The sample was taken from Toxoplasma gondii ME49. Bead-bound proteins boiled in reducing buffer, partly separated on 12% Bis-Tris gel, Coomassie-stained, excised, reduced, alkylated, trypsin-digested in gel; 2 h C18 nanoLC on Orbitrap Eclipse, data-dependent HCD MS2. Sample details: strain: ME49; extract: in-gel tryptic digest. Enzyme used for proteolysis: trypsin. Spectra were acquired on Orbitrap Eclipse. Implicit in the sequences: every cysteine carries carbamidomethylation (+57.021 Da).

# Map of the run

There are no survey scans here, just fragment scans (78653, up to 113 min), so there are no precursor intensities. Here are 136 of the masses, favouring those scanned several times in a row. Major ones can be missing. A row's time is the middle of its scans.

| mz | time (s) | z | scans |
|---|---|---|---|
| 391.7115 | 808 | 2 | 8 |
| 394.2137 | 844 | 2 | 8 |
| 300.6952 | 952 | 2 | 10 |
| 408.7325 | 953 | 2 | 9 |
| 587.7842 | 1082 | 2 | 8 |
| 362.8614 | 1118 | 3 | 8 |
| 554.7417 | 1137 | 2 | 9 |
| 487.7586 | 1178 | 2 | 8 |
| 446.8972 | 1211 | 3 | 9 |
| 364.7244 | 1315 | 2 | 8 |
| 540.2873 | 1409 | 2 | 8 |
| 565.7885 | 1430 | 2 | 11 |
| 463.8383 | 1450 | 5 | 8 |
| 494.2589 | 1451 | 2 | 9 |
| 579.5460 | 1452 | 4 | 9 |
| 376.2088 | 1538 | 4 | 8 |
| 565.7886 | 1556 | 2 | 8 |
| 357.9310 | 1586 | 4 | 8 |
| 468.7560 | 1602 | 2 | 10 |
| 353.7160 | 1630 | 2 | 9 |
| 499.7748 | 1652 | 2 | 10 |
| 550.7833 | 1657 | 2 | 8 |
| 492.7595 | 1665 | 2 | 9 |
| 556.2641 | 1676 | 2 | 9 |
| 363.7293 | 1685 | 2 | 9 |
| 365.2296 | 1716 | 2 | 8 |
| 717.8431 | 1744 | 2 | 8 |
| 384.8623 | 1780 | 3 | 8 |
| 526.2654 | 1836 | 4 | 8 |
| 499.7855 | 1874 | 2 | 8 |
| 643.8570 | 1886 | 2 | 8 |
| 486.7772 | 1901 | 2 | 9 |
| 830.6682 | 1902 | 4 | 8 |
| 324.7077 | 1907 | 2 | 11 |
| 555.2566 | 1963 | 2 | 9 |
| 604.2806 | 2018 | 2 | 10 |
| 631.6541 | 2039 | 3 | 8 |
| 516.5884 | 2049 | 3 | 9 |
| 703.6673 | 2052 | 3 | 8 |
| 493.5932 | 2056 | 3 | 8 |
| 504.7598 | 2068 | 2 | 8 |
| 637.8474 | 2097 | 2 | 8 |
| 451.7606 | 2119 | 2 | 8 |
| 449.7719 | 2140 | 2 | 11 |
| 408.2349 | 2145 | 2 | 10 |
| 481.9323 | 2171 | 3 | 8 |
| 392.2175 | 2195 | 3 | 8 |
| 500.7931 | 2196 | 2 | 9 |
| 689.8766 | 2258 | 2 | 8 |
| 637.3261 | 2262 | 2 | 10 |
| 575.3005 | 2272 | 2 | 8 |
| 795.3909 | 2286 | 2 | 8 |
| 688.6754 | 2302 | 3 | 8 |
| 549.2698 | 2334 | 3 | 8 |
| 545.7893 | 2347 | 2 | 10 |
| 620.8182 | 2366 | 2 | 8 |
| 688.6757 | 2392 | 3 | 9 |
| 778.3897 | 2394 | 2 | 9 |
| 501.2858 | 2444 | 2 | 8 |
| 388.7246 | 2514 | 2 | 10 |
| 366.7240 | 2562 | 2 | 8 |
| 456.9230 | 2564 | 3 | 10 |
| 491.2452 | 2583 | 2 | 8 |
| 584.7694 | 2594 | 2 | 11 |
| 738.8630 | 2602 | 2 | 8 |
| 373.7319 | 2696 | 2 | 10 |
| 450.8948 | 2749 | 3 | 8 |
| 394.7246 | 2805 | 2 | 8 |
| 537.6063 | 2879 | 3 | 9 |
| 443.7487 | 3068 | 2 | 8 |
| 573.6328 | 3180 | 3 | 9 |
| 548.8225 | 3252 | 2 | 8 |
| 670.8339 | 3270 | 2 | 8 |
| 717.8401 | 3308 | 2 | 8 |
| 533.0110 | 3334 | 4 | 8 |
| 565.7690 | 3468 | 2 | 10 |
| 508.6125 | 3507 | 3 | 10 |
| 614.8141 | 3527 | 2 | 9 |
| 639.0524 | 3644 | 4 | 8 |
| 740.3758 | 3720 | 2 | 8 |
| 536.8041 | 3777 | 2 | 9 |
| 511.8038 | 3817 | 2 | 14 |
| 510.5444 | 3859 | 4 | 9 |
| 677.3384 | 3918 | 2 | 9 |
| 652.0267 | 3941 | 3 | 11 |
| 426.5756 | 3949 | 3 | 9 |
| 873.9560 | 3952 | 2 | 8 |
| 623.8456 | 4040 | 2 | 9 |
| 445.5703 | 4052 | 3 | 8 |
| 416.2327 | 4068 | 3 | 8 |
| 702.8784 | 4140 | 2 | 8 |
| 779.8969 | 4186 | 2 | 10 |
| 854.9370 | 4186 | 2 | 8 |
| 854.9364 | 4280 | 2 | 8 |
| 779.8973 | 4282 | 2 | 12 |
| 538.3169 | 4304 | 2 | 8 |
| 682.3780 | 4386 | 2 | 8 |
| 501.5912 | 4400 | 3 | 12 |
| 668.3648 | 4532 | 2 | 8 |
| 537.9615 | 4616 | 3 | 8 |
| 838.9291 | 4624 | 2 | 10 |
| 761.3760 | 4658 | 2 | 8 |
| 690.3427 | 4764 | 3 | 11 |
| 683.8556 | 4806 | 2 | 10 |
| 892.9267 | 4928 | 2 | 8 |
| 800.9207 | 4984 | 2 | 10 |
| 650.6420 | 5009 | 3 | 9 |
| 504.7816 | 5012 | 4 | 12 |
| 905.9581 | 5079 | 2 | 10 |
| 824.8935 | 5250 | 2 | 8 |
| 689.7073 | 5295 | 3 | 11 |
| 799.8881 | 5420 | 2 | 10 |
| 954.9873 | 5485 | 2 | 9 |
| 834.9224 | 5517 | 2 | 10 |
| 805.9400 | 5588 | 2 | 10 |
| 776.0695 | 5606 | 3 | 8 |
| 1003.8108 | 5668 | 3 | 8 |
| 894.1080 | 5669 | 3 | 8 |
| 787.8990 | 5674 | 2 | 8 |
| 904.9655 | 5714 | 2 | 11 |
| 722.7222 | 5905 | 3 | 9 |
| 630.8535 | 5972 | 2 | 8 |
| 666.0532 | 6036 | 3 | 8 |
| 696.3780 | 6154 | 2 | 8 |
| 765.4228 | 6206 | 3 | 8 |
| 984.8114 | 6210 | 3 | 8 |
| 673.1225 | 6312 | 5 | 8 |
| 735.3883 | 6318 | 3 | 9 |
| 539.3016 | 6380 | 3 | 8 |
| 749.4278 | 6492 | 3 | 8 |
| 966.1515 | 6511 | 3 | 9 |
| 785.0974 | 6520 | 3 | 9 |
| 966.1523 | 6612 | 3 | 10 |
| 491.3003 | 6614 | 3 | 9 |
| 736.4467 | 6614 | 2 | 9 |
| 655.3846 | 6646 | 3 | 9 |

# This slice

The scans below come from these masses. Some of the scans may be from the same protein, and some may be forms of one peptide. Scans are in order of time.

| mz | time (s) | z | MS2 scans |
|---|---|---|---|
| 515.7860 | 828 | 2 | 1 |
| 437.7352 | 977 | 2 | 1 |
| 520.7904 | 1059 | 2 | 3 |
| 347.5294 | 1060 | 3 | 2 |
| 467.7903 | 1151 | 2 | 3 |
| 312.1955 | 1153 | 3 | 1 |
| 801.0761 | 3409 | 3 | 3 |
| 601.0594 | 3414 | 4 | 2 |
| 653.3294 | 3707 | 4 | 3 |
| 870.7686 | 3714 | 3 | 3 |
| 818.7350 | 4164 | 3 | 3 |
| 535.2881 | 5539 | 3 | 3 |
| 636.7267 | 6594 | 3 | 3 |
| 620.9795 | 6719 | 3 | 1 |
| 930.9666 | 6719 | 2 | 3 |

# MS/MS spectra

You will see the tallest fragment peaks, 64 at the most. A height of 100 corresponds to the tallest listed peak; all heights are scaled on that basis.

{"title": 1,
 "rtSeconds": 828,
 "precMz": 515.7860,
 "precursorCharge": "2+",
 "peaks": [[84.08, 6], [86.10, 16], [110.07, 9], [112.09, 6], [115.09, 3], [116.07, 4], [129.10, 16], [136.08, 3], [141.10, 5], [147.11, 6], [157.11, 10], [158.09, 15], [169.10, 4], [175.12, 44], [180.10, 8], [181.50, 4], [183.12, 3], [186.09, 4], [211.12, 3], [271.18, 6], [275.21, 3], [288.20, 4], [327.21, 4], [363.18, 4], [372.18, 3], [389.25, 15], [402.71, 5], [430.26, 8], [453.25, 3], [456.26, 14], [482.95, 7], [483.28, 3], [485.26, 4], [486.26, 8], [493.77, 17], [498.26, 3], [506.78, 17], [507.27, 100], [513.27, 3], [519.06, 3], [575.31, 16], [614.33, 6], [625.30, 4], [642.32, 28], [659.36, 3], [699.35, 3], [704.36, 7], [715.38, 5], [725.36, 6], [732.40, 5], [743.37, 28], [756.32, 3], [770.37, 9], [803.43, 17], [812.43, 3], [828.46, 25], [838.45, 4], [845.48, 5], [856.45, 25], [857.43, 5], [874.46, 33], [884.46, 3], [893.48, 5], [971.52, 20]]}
Possible peptides:
* RAVEGETLR	99%
Peak labels:
y1+ 175.12
y2+ 288.20
y3+ 389.25
y5+ 575.31
y6+ 704.36
y7+ 803.43
y8+ 874.46
b3+ 327.21
b4+ 456.26
b5+ 513.27
b6+ 642.32
b7+ 743.37
b8+ 856.45
y1-H2O+ 157.11
y1-NH3+ 158.09
y2-NH3+ 271.18
y8-NH3+ 857.43
b2-NH3+ 211.12
b6-NH3+ 625.30
b7-H2O+ 725.36
b7-H2O++ 363.18
b8-H2O+ 838.45
a6+ 614.33
a7+ 715.38
a8+ 828.46
precursor-H2O++ 506.78
precursor-NH3++ 507.27
L/I immonium 86.10
R-NH3 immonium 112.09

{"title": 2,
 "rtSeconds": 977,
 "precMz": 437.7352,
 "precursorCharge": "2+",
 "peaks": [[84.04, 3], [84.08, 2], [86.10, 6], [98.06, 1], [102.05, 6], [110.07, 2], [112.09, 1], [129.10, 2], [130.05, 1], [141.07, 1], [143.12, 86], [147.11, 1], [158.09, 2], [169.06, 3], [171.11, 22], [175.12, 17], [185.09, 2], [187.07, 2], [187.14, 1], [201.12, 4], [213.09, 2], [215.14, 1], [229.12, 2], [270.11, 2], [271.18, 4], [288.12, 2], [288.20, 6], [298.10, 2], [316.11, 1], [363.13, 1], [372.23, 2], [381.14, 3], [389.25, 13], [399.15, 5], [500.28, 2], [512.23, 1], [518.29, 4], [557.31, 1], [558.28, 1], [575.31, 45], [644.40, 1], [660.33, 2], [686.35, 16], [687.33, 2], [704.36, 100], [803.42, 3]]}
Compared with scan 1, the neutral mass is about 156.10 Da lighter. The peaks in common include scan 1's y1+, y2+, y3+, y5+, y6+ and y7+. Moved by the same mass: that scan's b3+ to 171.11 (b2+ here).
Possible peptides:
* AVEGETLR	99%
Peak labels:
y1+ 175.12
y2+ 288.20
y3+ 389.25
y4+ 518.29
y5+ 575.31
y6+ 704.36
y7+ 803.42
b2+ 171.11
y1-NH3+ 158.09
y2-NH3+ 271.18
y3-NH3+ 372.23
y4-H2O+ 500.28
y5-H2O+ 557.31
y5-NH3+ 558.28
y6-H2O+ 686.35
y6-NH3+ 687.33
a2+ 143.12
int EG-H2O 169.06
int EG 187.07
int TL-CO 187.14
int VE-CO 201.12
int TL 215.14
int VE 229.12
int GET-H2O 270.11
int GET 288.12
int EGE-H2O 298.10
int EGE 316.11
E-H2O immonium 84.04
L/I immonium 86.10
E immonium 102.05
R-NH3 immonium 112.09

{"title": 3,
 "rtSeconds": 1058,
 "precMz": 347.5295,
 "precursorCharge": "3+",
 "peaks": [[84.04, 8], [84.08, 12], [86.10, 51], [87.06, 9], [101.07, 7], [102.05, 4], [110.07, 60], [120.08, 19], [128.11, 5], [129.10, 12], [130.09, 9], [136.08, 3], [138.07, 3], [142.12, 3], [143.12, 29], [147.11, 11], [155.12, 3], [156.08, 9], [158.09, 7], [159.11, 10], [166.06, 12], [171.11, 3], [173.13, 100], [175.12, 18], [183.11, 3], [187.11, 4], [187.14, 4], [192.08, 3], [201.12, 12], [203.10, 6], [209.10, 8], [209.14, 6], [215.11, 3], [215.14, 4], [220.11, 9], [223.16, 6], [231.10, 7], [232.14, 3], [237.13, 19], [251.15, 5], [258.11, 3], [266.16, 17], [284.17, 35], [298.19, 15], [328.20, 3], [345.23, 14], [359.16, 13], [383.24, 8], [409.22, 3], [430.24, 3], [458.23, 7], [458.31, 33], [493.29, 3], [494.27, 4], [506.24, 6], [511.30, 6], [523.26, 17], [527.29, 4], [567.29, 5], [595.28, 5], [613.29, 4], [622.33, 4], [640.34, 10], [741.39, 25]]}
Possible peptides:
* VSLTEQVHK	99%
Peak labels:
y1+ 147.11
y2+ 284.17
y3+ 383.24
y4+ 511.30
y5+ 640.34
y6+ 741.39
b2+ 187.11
y1-H2O+ 129.10
y1-NH3+ 130.09
y2-H2O+ 266.16
y4-H2O+ 493.29
y4-NH3+ 494.27
y5-H2O+ 622.33
a2+ 159.11
int TEQ 359.16
E-H2O immonium 84.04
K-NH3 immonium 84.08
L/I immonium 86.10
Q immonium 101.07
E immonium 102.05
H immonium 110.07

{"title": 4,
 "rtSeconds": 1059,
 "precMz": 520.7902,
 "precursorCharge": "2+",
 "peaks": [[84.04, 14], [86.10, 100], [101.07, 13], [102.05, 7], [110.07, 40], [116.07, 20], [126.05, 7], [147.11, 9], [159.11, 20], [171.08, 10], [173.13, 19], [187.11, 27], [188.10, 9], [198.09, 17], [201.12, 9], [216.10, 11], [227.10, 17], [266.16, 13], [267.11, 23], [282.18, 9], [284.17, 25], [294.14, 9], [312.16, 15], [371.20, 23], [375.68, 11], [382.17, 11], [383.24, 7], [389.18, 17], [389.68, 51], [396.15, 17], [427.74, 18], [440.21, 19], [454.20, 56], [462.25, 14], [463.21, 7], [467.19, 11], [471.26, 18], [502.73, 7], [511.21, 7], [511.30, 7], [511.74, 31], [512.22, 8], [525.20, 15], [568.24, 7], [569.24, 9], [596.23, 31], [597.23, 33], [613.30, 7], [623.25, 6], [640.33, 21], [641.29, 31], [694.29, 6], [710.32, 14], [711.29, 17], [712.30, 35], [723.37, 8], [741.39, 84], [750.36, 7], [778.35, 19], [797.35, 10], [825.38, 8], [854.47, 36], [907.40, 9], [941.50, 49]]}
The same neutral mass as scan 3, at another charge and at about the same time. The peaks in common include that scan's b2+, y1+, y2+, y3+, y4+ and y6+.
Possible peptides:
* VSLTEQVHK	99%
Peak labels:
y1+ 147.11
y2+ 284.17
y3+ 383.24
y4+ 511.30
y6+ 741.39
y6++ 371.20
y7+ 854.47
y7++ 427.74
y8+ 941.50
y8++ 471.26
b2+ 187.11
y6-H2O+ 723.37
y8-H2O++ 462.25
b3-H2O+ 282.18
a2+ 159.11
int SL-CO 173.13
int SL 201.12
E-H2O immonium 84.04
L/I immonium 86.10
Q immonium 101.07
E immonium 102.05
H immonium 110.07

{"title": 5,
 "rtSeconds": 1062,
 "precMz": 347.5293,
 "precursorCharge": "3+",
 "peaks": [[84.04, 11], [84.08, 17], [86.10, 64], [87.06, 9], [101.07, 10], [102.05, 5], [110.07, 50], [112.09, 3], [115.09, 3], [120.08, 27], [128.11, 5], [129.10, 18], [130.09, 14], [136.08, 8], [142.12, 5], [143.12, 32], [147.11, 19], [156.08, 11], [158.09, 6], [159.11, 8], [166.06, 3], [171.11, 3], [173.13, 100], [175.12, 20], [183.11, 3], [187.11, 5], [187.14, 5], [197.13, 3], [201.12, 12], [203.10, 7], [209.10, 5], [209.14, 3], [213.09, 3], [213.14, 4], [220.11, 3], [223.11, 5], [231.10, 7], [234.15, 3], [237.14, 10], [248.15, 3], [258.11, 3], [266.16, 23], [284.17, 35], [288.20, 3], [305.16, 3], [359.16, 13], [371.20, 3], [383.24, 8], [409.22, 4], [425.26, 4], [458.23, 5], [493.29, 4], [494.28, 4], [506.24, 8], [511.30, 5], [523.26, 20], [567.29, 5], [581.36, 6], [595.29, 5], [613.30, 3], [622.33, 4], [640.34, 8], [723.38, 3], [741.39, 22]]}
Same neutral mass as scan 4, in a different charge state and at about the same time. The peaks in common include scan 4's b2+, y1+, y2+, y3+, y4+, y6+ and y6++.
Possible peptides:
* VSLTEQVHK	99%
Peak labels:
y1+ 147.11
y2+ 284.17
y3+ 383.24
y4+ 511.30
y5+ 640.34
y6+ 741.39
y6++ 371.20
b2+ 187.11
y1-H2O+ 129.10
y1-NH3+ 130.09
y2-H2O+ 266.16
y4-H2O+ 493.29
y4-NH3+ 494.28
y5-H2O+ 622.33
y6-H2O+ 723.38
a2+ 159.11
int TEQ 359.16
E-H2O immonium 84.04
K-NH3 immonium 84.08
L/I immonium 86.10
Q immonium 101.07
E immonium 102.05
H immonium 110.07

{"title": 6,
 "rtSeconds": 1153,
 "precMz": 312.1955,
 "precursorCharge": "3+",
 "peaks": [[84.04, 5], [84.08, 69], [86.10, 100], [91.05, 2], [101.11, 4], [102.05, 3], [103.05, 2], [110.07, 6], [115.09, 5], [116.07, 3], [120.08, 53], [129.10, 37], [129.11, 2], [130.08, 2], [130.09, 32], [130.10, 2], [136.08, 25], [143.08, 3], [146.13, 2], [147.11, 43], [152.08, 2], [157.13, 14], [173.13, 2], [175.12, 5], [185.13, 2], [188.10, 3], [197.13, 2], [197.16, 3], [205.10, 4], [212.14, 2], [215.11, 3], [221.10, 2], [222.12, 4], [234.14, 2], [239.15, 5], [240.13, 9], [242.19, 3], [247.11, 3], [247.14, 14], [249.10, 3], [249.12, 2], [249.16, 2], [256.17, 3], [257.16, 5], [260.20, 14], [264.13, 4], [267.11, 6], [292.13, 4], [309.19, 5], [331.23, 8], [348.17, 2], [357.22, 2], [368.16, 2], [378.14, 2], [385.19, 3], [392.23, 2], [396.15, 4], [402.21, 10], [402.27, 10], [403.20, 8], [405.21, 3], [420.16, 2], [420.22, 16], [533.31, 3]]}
Possible peptides:
* KQYLAAIK	99%
Peak labels:
y1+ 147.11
y2+ 260.20
y3+ 331.23
y4+ 402.27
b2+ 257.16
b3+ 420.22
b4+ 533.31
y1-H2O+ 129.10
y1-NH3+ 130.09
y2-H2O+ 242.19
b2-H2O+ 239.15
b2-NH3+ 240.13
b2-H2O++ 120.08
b3-H2O+ 402.21
b3-NH3+ 403.20
a1+ 101.11
a3+ 392.23
int AA-CO 115.09
int AA 143.08
int LA-CO 157.13
int LA 185.13
int LAA 256.17
int QY-CO 264.13
int QY 292.13
int QYL 405.21
Q-NH3 immonium 84.04
K-NH3 immonium 84.08
L/I immonium 86.10
Y immonium 136.08

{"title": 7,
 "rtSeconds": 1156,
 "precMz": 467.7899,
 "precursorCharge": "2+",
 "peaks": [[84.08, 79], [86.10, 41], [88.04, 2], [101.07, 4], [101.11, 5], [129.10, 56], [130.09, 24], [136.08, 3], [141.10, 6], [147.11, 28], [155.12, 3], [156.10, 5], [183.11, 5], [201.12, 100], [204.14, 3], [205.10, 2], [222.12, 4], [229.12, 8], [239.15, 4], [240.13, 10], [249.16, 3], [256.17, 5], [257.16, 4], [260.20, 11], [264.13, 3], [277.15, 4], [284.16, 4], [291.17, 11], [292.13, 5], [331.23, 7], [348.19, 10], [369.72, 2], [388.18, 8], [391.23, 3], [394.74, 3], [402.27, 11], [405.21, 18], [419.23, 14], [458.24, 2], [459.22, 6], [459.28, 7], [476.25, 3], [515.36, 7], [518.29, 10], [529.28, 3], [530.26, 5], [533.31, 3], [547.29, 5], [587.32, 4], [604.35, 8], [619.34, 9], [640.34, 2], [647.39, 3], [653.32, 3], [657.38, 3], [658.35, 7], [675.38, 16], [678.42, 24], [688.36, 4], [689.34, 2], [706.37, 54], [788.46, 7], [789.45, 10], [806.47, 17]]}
The same neutral mass as scan 6, at another charge and at about the same time. The peaks in common include that scan's b2+, b4+, y1+, y2+, y3+ and y4+.
Possible peptides:
* KQYLAAIK	99%
Peak labels:
y1+ 147.11
y2+ 260.20
y3+ 331.23
y4+ 402.27
y5+ 515.36
y6+ 678.42
y7+ 806.47
b2+ 257.16
b4+ 533.31
b5+ 604.35
b6+ 675.38
b7+ 788.46
b7++ 394.74
y1-H2O+ 129.10
y1-NH3+ 130.09
y7-NH3+ 789.45
b2-H2O+ 239.15
b2-NH3+ 240.13
b5-NH3+ 587.32
b6-H2O+ 657.38
b6-NH3+ 658.35
a1+ 101.11
precursor-NH3++ 459.28
int LAA 256.17
int YLA 348.19
int QYL 405.21
int YLAA 419.23
int QYLA 476.25
K-NH3 immonium 84.08
L/I immonium 86.10
Q immonium 101.07
Y immonium 136.08

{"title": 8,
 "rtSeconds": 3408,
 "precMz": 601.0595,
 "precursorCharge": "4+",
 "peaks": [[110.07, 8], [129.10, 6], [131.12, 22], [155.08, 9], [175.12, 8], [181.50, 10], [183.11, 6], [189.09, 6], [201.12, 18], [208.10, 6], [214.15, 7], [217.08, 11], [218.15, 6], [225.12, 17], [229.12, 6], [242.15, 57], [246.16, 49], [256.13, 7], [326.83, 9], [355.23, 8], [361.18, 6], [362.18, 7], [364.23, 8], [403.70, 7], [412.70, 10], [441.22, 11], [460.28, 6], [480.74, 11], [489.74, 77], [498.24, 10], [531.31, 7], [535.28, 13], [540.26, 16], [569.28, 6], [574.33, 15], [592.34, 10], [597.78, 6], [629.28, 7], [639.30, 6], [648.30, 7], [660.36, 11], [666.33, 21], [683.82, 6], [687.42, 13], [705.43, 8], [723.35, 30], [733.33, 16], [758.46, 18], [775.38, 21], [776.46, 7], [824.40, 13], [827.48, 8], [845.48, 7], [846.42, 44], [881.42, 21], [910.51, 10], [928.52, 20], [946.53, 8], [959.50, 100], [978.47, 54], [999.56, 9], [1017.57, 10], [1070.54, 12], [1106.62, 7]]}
Possible peptides:
* EVLLHIASTAATDTPGTGPAHDAR	99%
Peak labels:
y1+ 175.12
y2+ 246.16
y3+ 361.18
y4+ 498.24
y5+ 569.28
y6+ 666.33
y7+ 723.35
y7++ 362.18
y8+ 824.40
y8++ 412.70
y9+ 881.42
y9++ 441.22
y10+ 978.47
y10++ 489.74
y10+++ 326.83
y11++ 540.26
y12++ 597.78
y13++ 648.30
y14++ 683.82
b2+ 229.12
b6+ 705.43
b7+ 776.46
b11+ 1106.62
y8-H2O++ 403.70
y10-H2O++ 480.74
y13-H2O++ 639.30
b5-H2O+ 574.33
b6-H2O+ 687.42
b7-H2O+ 758.46
b8-H2O+ 845.48
b9-H2O+ 946.53
b10-H2O+ 1017.57
a2+ 201.12
int PG 155.08
int ST 189.09
int TD 217.08
int TPG 256.13
int LLH 364.23
H immonium 110.07

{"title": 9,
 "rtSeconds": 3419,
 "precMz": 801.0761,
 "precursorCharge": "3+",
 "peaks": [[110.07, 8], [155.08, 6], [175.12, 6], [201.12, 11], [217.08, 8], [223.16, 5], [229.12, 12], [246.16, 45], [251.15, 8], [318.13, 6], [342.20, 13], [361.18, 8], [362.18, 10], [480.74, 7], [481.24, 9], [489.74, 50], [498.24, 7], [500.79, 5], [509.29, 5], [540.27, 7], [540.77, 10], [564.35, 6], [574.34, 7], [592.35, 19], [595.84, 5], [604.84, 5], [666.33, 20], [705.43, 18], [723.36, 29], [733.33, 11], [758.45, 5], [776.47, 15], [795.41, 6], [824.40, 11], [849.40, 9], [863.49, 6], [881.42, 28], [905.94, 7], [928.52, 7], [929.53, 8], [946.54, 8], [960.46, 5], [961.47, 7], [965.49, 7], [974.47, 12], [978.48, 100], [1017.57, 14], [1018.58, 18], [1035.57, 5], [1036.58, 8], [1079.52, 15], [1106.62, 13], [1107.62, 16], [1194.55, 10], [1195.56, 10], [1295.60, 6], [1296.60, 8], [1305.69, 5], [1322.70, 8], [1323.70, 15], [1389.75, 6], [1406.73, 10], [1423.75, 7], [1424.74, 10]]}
The same neutral mass as scan 8, at another charge and at about the same time. Shared peaks include that scan's y6+, y7+, y7++, y8+, y9+, y10+, y10++ and y11++.
Possible peptides:
* EVLLHIASTAATDTPGTGPAHDAR	99%
Peak labels:
y1+ 175.12
y2+ 246.16
y3+ 361.18
y4+ 498.24
y6+ 666.33
y7+ 723.36
y7++ 362.18
y8+ 824.40
y9+ 881.42
y10+ 978.48
y10++ 489.74
y11+ 1079.52
y11++ 540.27
y12+ 1194.55
y13+ 1295.60
b2+ 229.12
b3+ 342.20
b5+ 592.35
b6+ 705.43
b7+ 776.47
b8+ 863.49
b11+ 1106.62
b13+ 1322.70
b14+ 1423.75
y10-H2O++ 480.74
b5-H2O+ 574.34
b7-H2O+ 758.45
b9-H2O+ 946.54
b10-H2O+ 1017.57
b10-H2O++ 509.29
a2+ 201.12
a5+ 564.35
int PG 155.08
int TD 217.08
int LH-CO 223.16
int LH 251.15
int TDT 318.13
int PGTGPA 481.24
H immonium 110.07
b10-H2O+ M+1 1018.58
b11+ M+1 1107.62
y12+ M+1 1195.56
y13+ M+1 1296.60
b14+ M+1 1424.74

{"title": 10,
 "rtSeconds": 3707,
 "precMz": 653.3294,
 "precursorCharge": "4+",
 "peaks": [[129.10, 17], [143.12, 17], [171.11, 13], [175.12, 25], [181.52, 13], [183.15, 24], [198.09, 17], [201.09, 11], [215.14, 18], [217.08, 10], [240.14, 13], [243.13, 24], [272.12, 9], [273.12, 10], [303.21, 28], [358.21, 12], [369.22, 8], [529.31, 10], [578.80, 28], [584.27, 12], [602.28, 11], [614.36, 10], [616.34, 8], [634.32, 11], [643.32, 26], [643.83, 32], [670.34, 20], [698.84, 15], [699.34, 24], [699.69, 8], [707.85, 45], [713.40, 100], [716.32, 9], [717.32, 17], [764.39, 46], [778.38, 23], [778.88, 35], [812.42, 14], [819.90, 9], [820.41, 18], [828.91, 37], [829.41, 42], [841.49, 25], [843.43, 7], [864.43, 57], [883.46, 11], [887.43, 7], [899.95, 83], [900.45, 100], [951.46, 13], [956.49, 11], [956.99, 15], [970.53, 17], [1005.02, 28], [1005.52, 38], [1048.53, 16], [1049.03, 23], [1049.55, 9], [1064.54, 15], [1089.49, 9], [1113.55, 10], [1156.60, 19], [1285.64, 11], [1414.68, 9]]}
Possible peptides:
* GSAGLESPIAAELEEGEEKPSPEKR	99%
Peak labels:
y1+ 175.12
y2+ 303.21
y4+ 529.31
y5+ 616.34
y6+ 713.40
y7+ 841.49
y8+ 970.53
y10+ 1156.60
y10++ 578.80
y11+ 1285.64
y11++ 643.32
y12+ 1414.68
y12++ 707.85
y13++ 764.39
y14++ 828.91
y15++ 864.43
y16++ 899.95
y17++ 956.49
y18++ 1005.02
y18+++ 670.34
y19++ 1048.53
b4+ 273.12
b7+ 602.28
b8+ 699.34
b9+ 812.42
b10+ 883.46
y11-H2O++ 634.32
y12-H2O++ 698.84
y14-H2O++ 819.90
y14-NH3++ 820.41
b3-H2O+ 198.09
b7-H2O+ 584.27
int GL-CO 143.12
int GL 171.11
int AE 201.09
int LE-CO 215.14
int ES 217.08
int LE 243.13
int AAE 272.12
int SPIA 369.22
y11++ M+1 643.83
y14++ M+1 829.41
y16++ M+1 900.45
y17++ M+1 956.99
y18++ M+1 1005.52
y19++ M+1 1049.03

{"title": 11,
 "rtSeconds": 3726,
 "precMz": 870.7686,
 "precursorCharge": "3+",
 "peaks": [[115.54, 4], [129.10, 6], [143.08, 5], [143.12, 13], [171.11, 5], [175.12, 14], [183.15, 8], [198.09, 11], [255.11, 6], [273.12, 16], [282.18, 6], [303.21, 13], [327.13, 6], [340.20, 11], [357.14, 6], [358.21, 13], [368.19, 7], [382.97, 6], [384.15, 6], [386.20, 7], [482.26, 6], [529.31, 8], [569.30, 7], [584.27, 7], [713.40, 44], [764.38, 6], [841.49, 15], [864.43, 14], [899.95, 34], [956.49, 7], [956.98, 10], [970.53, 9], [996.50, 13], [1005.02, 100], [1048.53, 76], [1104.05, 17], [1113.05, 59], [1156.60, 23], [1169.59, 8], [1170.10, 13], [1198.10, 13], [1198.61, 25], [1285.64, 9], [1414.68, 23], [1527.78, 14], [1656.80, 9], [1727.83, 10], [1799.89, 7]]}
Same neutral mass as scan 10, at another charge and at about the same time. The peaks in common include scan 10's y11+, y12+, y13++, y15++, y16++, y17++, y18++ and y19++.
Possible peptides:
* GSAGLESPIAAELEEGEEKPSPEKR	99%
Peak labels:
y1+ 175.12
y2+ 303.21
y4+ 529.31
y6+ 713.40
y7+ 841.49
y8+ 970.53
y10+ 1156.60
y11+ 1285.64
y12+ 1414.68
y13+ 1527.78
y13++ 764.38
y14+ 1656.80
y15+ 1727.83
y15++ 864.43
y16++ 899.95
y17++ 956.49
y18++ 1005.02
y19++ 1048.53
y20++ 1113.05
y21++ 1169.59
y22++ 1198.10
b4+ 273.12
b5+ 386.20
y18-NH3++ 996.50
y20-H2O++ 1104.05
b3-H2O+ 198.09
b4-H2O+ 255.11
b5-H2O+ 368.19
b7-H2O+ 584.27
a5+ 358.21
int AA 143.08
int GL-CO 143.12
int GL 171.11
int PIA 282.18
y21++ M+1 1170.10
y22++ M+1 1198.61

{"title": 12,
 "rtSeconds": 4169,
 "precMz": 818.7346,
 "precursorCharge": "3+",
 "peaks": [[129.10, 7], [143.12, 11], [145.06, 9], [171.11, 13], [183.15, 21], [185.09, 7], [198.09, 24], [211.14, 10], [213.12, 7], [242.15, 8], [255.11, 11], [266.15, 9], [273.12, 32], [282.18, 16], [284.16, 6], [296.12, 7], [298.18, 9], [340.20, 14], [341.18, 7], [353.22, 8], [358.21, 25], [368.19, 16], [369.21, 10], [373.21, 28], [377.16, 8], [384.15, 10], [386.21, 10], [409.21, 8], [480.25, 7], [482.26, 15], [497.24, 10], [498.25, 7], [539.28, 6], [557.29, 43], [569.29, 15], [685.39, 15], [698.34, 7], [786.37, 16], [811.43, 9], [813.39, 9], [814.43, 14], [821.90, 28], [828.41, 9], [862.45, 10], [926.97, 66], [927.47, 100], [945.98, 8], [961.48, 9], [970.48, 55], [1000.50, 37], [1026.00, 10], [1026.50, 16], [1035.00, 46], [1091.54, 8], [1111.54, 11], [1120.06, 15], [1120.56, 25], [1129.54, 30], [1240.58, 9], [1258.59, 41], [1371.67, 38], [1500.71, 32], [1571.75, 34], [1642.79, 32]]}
Relative to scan 11, the neutral mass is about 156.10 Da lighter. The peaks in common include that scan's b4+ and b5+. Shifted by that mass: that scan's y4+ to 373.21 (y3+ here), y6+ to 557.29 (y5+ here), y7+ to 685.39 (y6+ here), y8+ to 814.43 (y7+ here), y10+ to 1000.50 (y9+ here).
Possible peptides:
* GSAGLESPIAAELEEGEEKPSPEK	99%
Peak labels:
y3+ 373.21
y5+ 557.29
y6+ 685.39
y7+ 814.43
y9+ 1000.50
y10+ 1129.54
y11+ 1258.59
y12+ 1371.67
y13+ 1500.71
y14+ 1571.75
y14++ 786.37
y15+ 1642.79
y15++ 821.90
y17++ 926.97
y18++ 970.48
y19++ 1035.00
y20++ 1091.54
y21++ 1120.06
b2+ 145.06
b4+ 273.12
b5+ 386.21
y1-H2O+ 129.10
y5-H2O+ 539.28
y10-H2O+ 1111.54
y11-H2O+ 1240.58
y15-NH3++ 813.39
y18-H2O++ 961.48
y19-H2O++ 1026.00
b3-H2O+ 198.09
b4-H2O+ 255.11
b5-H2O+ 368.19
b6-H2O+ 497.24
a5+ 358.21
int GL-CO 143.12
int GL 171.11
int PI-CO 183.15
int SP 185.09
int PI 211.14
int PIA 282.18
int SPI 298.18
int PIAA 353.22
int SPIA 369.21
int PIAAE 482.26
y17++ M+1 927.47
y19-H2O++ M+1 1026.50
y21++ M+1 1120.56

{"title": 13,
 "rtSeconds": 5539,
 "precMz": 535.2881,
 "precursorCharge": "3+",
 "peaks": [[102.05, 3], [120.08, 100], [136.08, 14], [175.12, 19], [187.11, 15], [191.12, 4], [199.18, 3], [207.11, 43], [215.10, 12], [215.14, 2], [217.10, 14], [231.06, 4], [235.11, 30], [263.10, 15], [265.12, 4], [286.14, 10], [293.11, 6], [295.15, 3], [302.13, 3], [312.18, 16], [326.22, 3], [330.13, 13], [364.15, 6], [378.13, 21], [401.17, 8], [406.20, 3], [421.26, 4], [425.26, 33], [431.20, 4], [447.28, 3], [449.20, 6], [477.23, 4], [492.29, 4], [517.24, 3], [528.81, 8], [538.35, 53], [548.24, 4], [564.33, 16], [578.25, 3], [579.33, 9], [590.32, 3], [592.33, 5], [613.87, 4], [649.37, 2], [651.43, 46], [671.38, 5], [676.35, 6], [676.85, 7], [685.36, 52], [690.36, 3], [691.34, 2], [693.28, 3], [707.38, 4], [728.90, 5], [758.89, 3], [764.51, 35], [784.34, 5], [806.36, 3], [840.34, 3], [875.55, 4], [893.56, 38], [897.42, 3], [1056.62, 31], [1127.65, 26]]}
Possible peptides:
* FDDVAYELLLLHR	99%
Peak labels:
y1+ 175.12
y2+ 312.18
y3+ 425.26
y4+ 538.35
y5+ 651.43
y5++ 326.22
y6+ 764.51
y7+ 893.56
y7++ 447.28
y8+ 1056.62
y8++ 528.81
y9+ 1127.65
y9++ 564.33
y10++ 613.87
y11++ 671.38
y12++ 728.90
b2+ 263.10
b3+ 378.13
b5+ 548.24
b7+ 840.34
y2-NH3+ 295.15
y7-H2O+ 875.55
a2+ 235.11
int DV-CO 187.11
int DV 215.10
int DD 231.06
int YE-CO 265.12
int DVA 286.14
int YE 293.11
int DDV 330.13
int AYE 364.15
int DDVA 401.17
int YEL 406.20
int DVAY 449.20
int AYEL 477.23
E immonium 102.05
F immonium 120.08
Y immonium 136.08

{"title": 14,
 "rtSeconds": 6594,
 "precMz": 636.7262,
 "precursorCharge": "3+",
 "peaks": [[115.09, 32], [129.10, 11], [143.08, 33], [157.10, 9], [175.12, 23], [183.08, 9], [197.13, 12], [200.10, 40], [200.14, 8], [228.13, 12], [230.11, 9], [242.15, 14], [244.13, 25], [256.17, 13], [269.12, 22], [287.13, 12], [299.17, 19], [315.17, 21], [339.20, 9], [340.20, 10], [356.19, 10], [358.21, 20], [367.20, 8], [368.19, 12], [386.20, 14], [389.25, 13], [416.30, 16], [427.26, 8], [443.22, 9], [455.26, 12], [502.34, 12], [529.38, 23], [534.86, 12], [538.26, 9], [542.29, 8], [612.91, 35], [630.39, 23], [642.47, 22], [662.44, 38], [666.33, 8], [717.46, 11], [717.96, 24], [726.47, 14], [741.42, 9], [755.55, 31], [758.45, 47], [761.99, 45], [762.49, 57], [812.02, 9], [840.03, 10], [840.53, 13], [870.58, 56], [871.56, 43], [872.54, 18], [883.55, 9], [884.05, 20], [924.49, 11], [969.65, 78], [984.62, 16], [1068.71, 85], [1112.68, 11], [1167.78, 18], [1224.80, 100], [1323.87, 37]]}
Possible peptides:
* AASGVAQVGVVVDLLLLKR	99%
Peak labels:
y1+ 175.12
y3+ 416.30
y4+ 529.38
y5+ 642.47
y6+ 755.55
y7+ 870.58
y8+ 969.65
y9+ 1068.71
y9++ 534.86
y10+ 1167.78
y11+ 1224.80
y11++ 612.91
y12+ 1323.87
y12++ 662.44
y13++ 726.47
y14++ 761.99
y16++ 840.03
y17++ 883.55
b2+ 143.08
b3+ 230.11
b4+ 287.13
b5+ 386.20
y3-NH3++ 200.14
y13-H2O++ 717.46
y13-NH3++ 717.96
b4-H2O+ 269.12
b5-H2O+ 368.19
a2+ 115.09
a5+ 358.21
int GV-CO 129.10
int GV 157.10
int AQ 200.10
int QV 228.13
int SGV 244.13
int VGV 256.17
int VAQ 299.17
int ASGV 315.17
int GVAQ 356.19
y14++ M+1 762.49
y16++ M+1 840.53
y17++ M+1 884.05
Probably co-isolated: AGLAAGNAGLQLLQQLTIR, 3+, precursor 636.71. Ions: b3+ 242.15, y3+ 389.25, y4+ 502.34, y5+ 630.39, y6+ 758.45, b11+ 924.49, y8+ 984.62, y9+ 1112.68

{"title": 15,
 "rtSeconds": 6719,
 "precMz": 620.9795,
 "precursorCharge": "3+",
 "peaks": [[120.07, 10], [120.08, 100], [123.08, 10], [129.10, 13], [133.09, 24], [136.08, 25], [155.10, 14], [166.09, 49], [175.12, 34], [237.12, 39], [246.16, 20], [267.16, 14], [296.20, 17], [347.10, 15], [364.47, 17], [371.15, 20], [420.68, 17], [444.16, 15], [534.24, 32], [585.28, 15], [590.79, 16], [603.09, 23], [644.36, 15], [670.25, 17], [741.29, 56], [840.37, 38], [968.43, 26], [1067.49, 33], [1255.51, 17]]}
Possible peptides:
* CADPPEAVQVLVTMLAF	99%
Peak labels:
y1+ 166.09
y2+ 237.12
b3+ 347.10
b4+ 444.16
b6+ 670.25
b7+ 741.29
b8+ 840.37
b9+ 968.43
b10+ 1067.49
F immonium 120.08

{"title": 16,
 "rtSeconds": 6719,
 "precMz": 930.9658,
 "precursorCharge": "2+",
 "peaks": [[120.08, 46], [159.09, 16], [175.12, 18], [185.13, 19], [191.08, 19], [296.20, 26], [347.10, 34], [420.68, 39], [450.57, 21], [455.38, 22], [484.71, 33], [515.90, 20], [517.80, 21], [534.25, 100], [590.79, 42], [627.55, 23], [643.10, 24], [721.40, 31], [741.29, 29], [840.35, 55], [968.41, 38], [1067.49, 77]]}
Same neutral mass as scan 15, in a different charge state and at about the same time. Recurring here: that scan's b3+, b7+, b8+, b9+ and b10+.
Possible peptides:
* CADPPEAVQVLVTMLAF	90%
Peak labels:
b3+ 347.10
b7+ 741.29
b8+ 840.35
b9+ 968.41
b10+ 1067.49
F immonium 120.08

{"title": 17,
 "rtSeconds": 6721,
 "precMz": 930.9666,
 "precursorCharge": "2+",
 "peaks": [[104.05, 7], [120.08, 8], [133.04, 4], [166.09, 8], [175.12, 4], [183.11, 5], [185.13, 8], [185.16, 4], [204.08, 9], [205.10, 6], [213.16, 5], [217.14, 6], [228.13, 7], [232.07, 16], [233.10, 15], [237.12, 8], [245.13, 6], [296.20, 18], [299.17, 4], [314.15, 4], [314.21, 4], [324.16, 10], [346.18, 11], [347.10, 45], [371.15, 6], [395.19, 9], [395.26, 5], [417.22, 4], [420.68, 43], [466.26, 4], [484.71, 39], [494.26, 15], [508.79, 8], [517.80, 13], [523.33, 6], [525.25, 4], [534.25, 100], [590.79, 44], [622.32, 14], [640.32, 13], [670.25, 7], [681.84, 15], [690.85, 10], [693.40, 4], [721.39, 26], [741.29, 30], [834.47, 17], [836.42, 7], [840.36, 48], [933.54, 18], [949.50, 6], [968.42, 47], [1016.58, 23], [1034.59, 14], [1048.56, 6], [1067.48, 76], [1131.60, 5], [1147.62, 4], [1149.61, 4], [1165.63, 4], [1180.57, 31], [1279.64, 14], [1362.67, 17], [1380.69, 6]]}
Same precursor as scan 16 and at about the same time. The peaks in common include that scan's b3+, b7+, b8+, b9+ and b10+.
Possible peptides:
* CADPPEAVQVLVTMLAF	99%
Peak labels:
y1+ 166.09
y2+ 237.12
b2+ 232.07
b3+ 347.10
b6+ 670.25
b7+ 741.29
b8+ 840.36
b9+ 968.42
b10+ 1067.48
b11+ 1180.57
b12+ 1279.64
b13+ 1380.69
b13-H2O+ 1362.67
a1+ 133.04
a2+ 204.08
int LVT-H2O 296.20
int AVQ 299.17
int LVT 314.21
int PPE 324.16
int TML 346.18
int PPEA 395.19
int TMLA 417.22
int PPEAV 494.26
int PPEAVQ 622.32
M immonium 104.05
F immonium 120.08

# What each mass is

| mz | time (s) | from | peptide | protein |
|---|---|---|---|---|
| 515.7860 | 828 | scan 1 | RAVEGETLR | RNA helicase-1 (A0A125YV61) |
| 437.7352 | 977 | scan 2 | AVEGETLR | RNA helicase-1 (A0A125YV61) |
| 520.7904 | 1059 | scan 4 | VSLTEQVHK | RNA helicase-1 (A0A125YV61) |
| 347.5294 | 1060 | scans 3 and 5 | VSLTEQVHK | RNA helicase-1 (A0A125YV61) |
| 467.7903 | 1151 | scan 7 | KQYLAAIK | RNA helicase-1 (A0A125YV61) |
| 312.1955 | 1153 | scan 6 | KQYLAAIK | RNA helicase-1 (A0A125YV61) |
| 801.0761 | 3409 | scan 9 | EVLLHIASTAATDTPGTGPAHDAR | RNA helicase-1 (A0A125YV61) |
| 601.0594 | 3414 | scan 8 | EVLLHIASTAATDTPGTGPAHDAR | RNA helicase-1 (A0A125YV61) |
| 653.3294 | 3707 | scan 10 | GSAGLESPIAAELEEGEEKPSPEKR | RNA helicase-1 (A0A125YV61) |
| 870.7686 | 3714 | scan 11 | GSAGLESPIAAELEEGEEKPSPEKR | RNA helicase-1 (A0A125YV61) |
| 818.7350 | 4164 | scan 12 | GSAGLESPIAAELEEGEEKPSPEK | RNA helicase-1 (A0A125YV61) |
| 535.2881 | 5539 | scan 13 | FDDVAYELLLLHR | RNA helicase-1 (A0A125YV61) |
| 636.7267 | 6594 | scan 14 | AASGVAQVGVVVDLLLLKR | RNA helicase-1 (A0A125YV61) |
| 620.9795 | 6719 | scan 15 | CADPPEAVQVLVTMLAF | RNA helicase-1 (A0A125YV61) |
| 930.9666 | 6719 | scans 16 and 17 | CADPPEAVQVLVTMLAF | RNA helicase-1 (A0A125YV61) |

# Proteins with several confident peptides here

- Scans 1, 2, 3, 4, 5, 6, 7, 8, 9, 10, 11, 12, 13, 14, 15, 16 and 17: 10 peptides of RNA helicase-1 (TGME49_210370, A0A125YV61). These scans cover residues 256-263, 267-285, 308-349, 393-417, 438-450 and 463-479 of its 479 residues.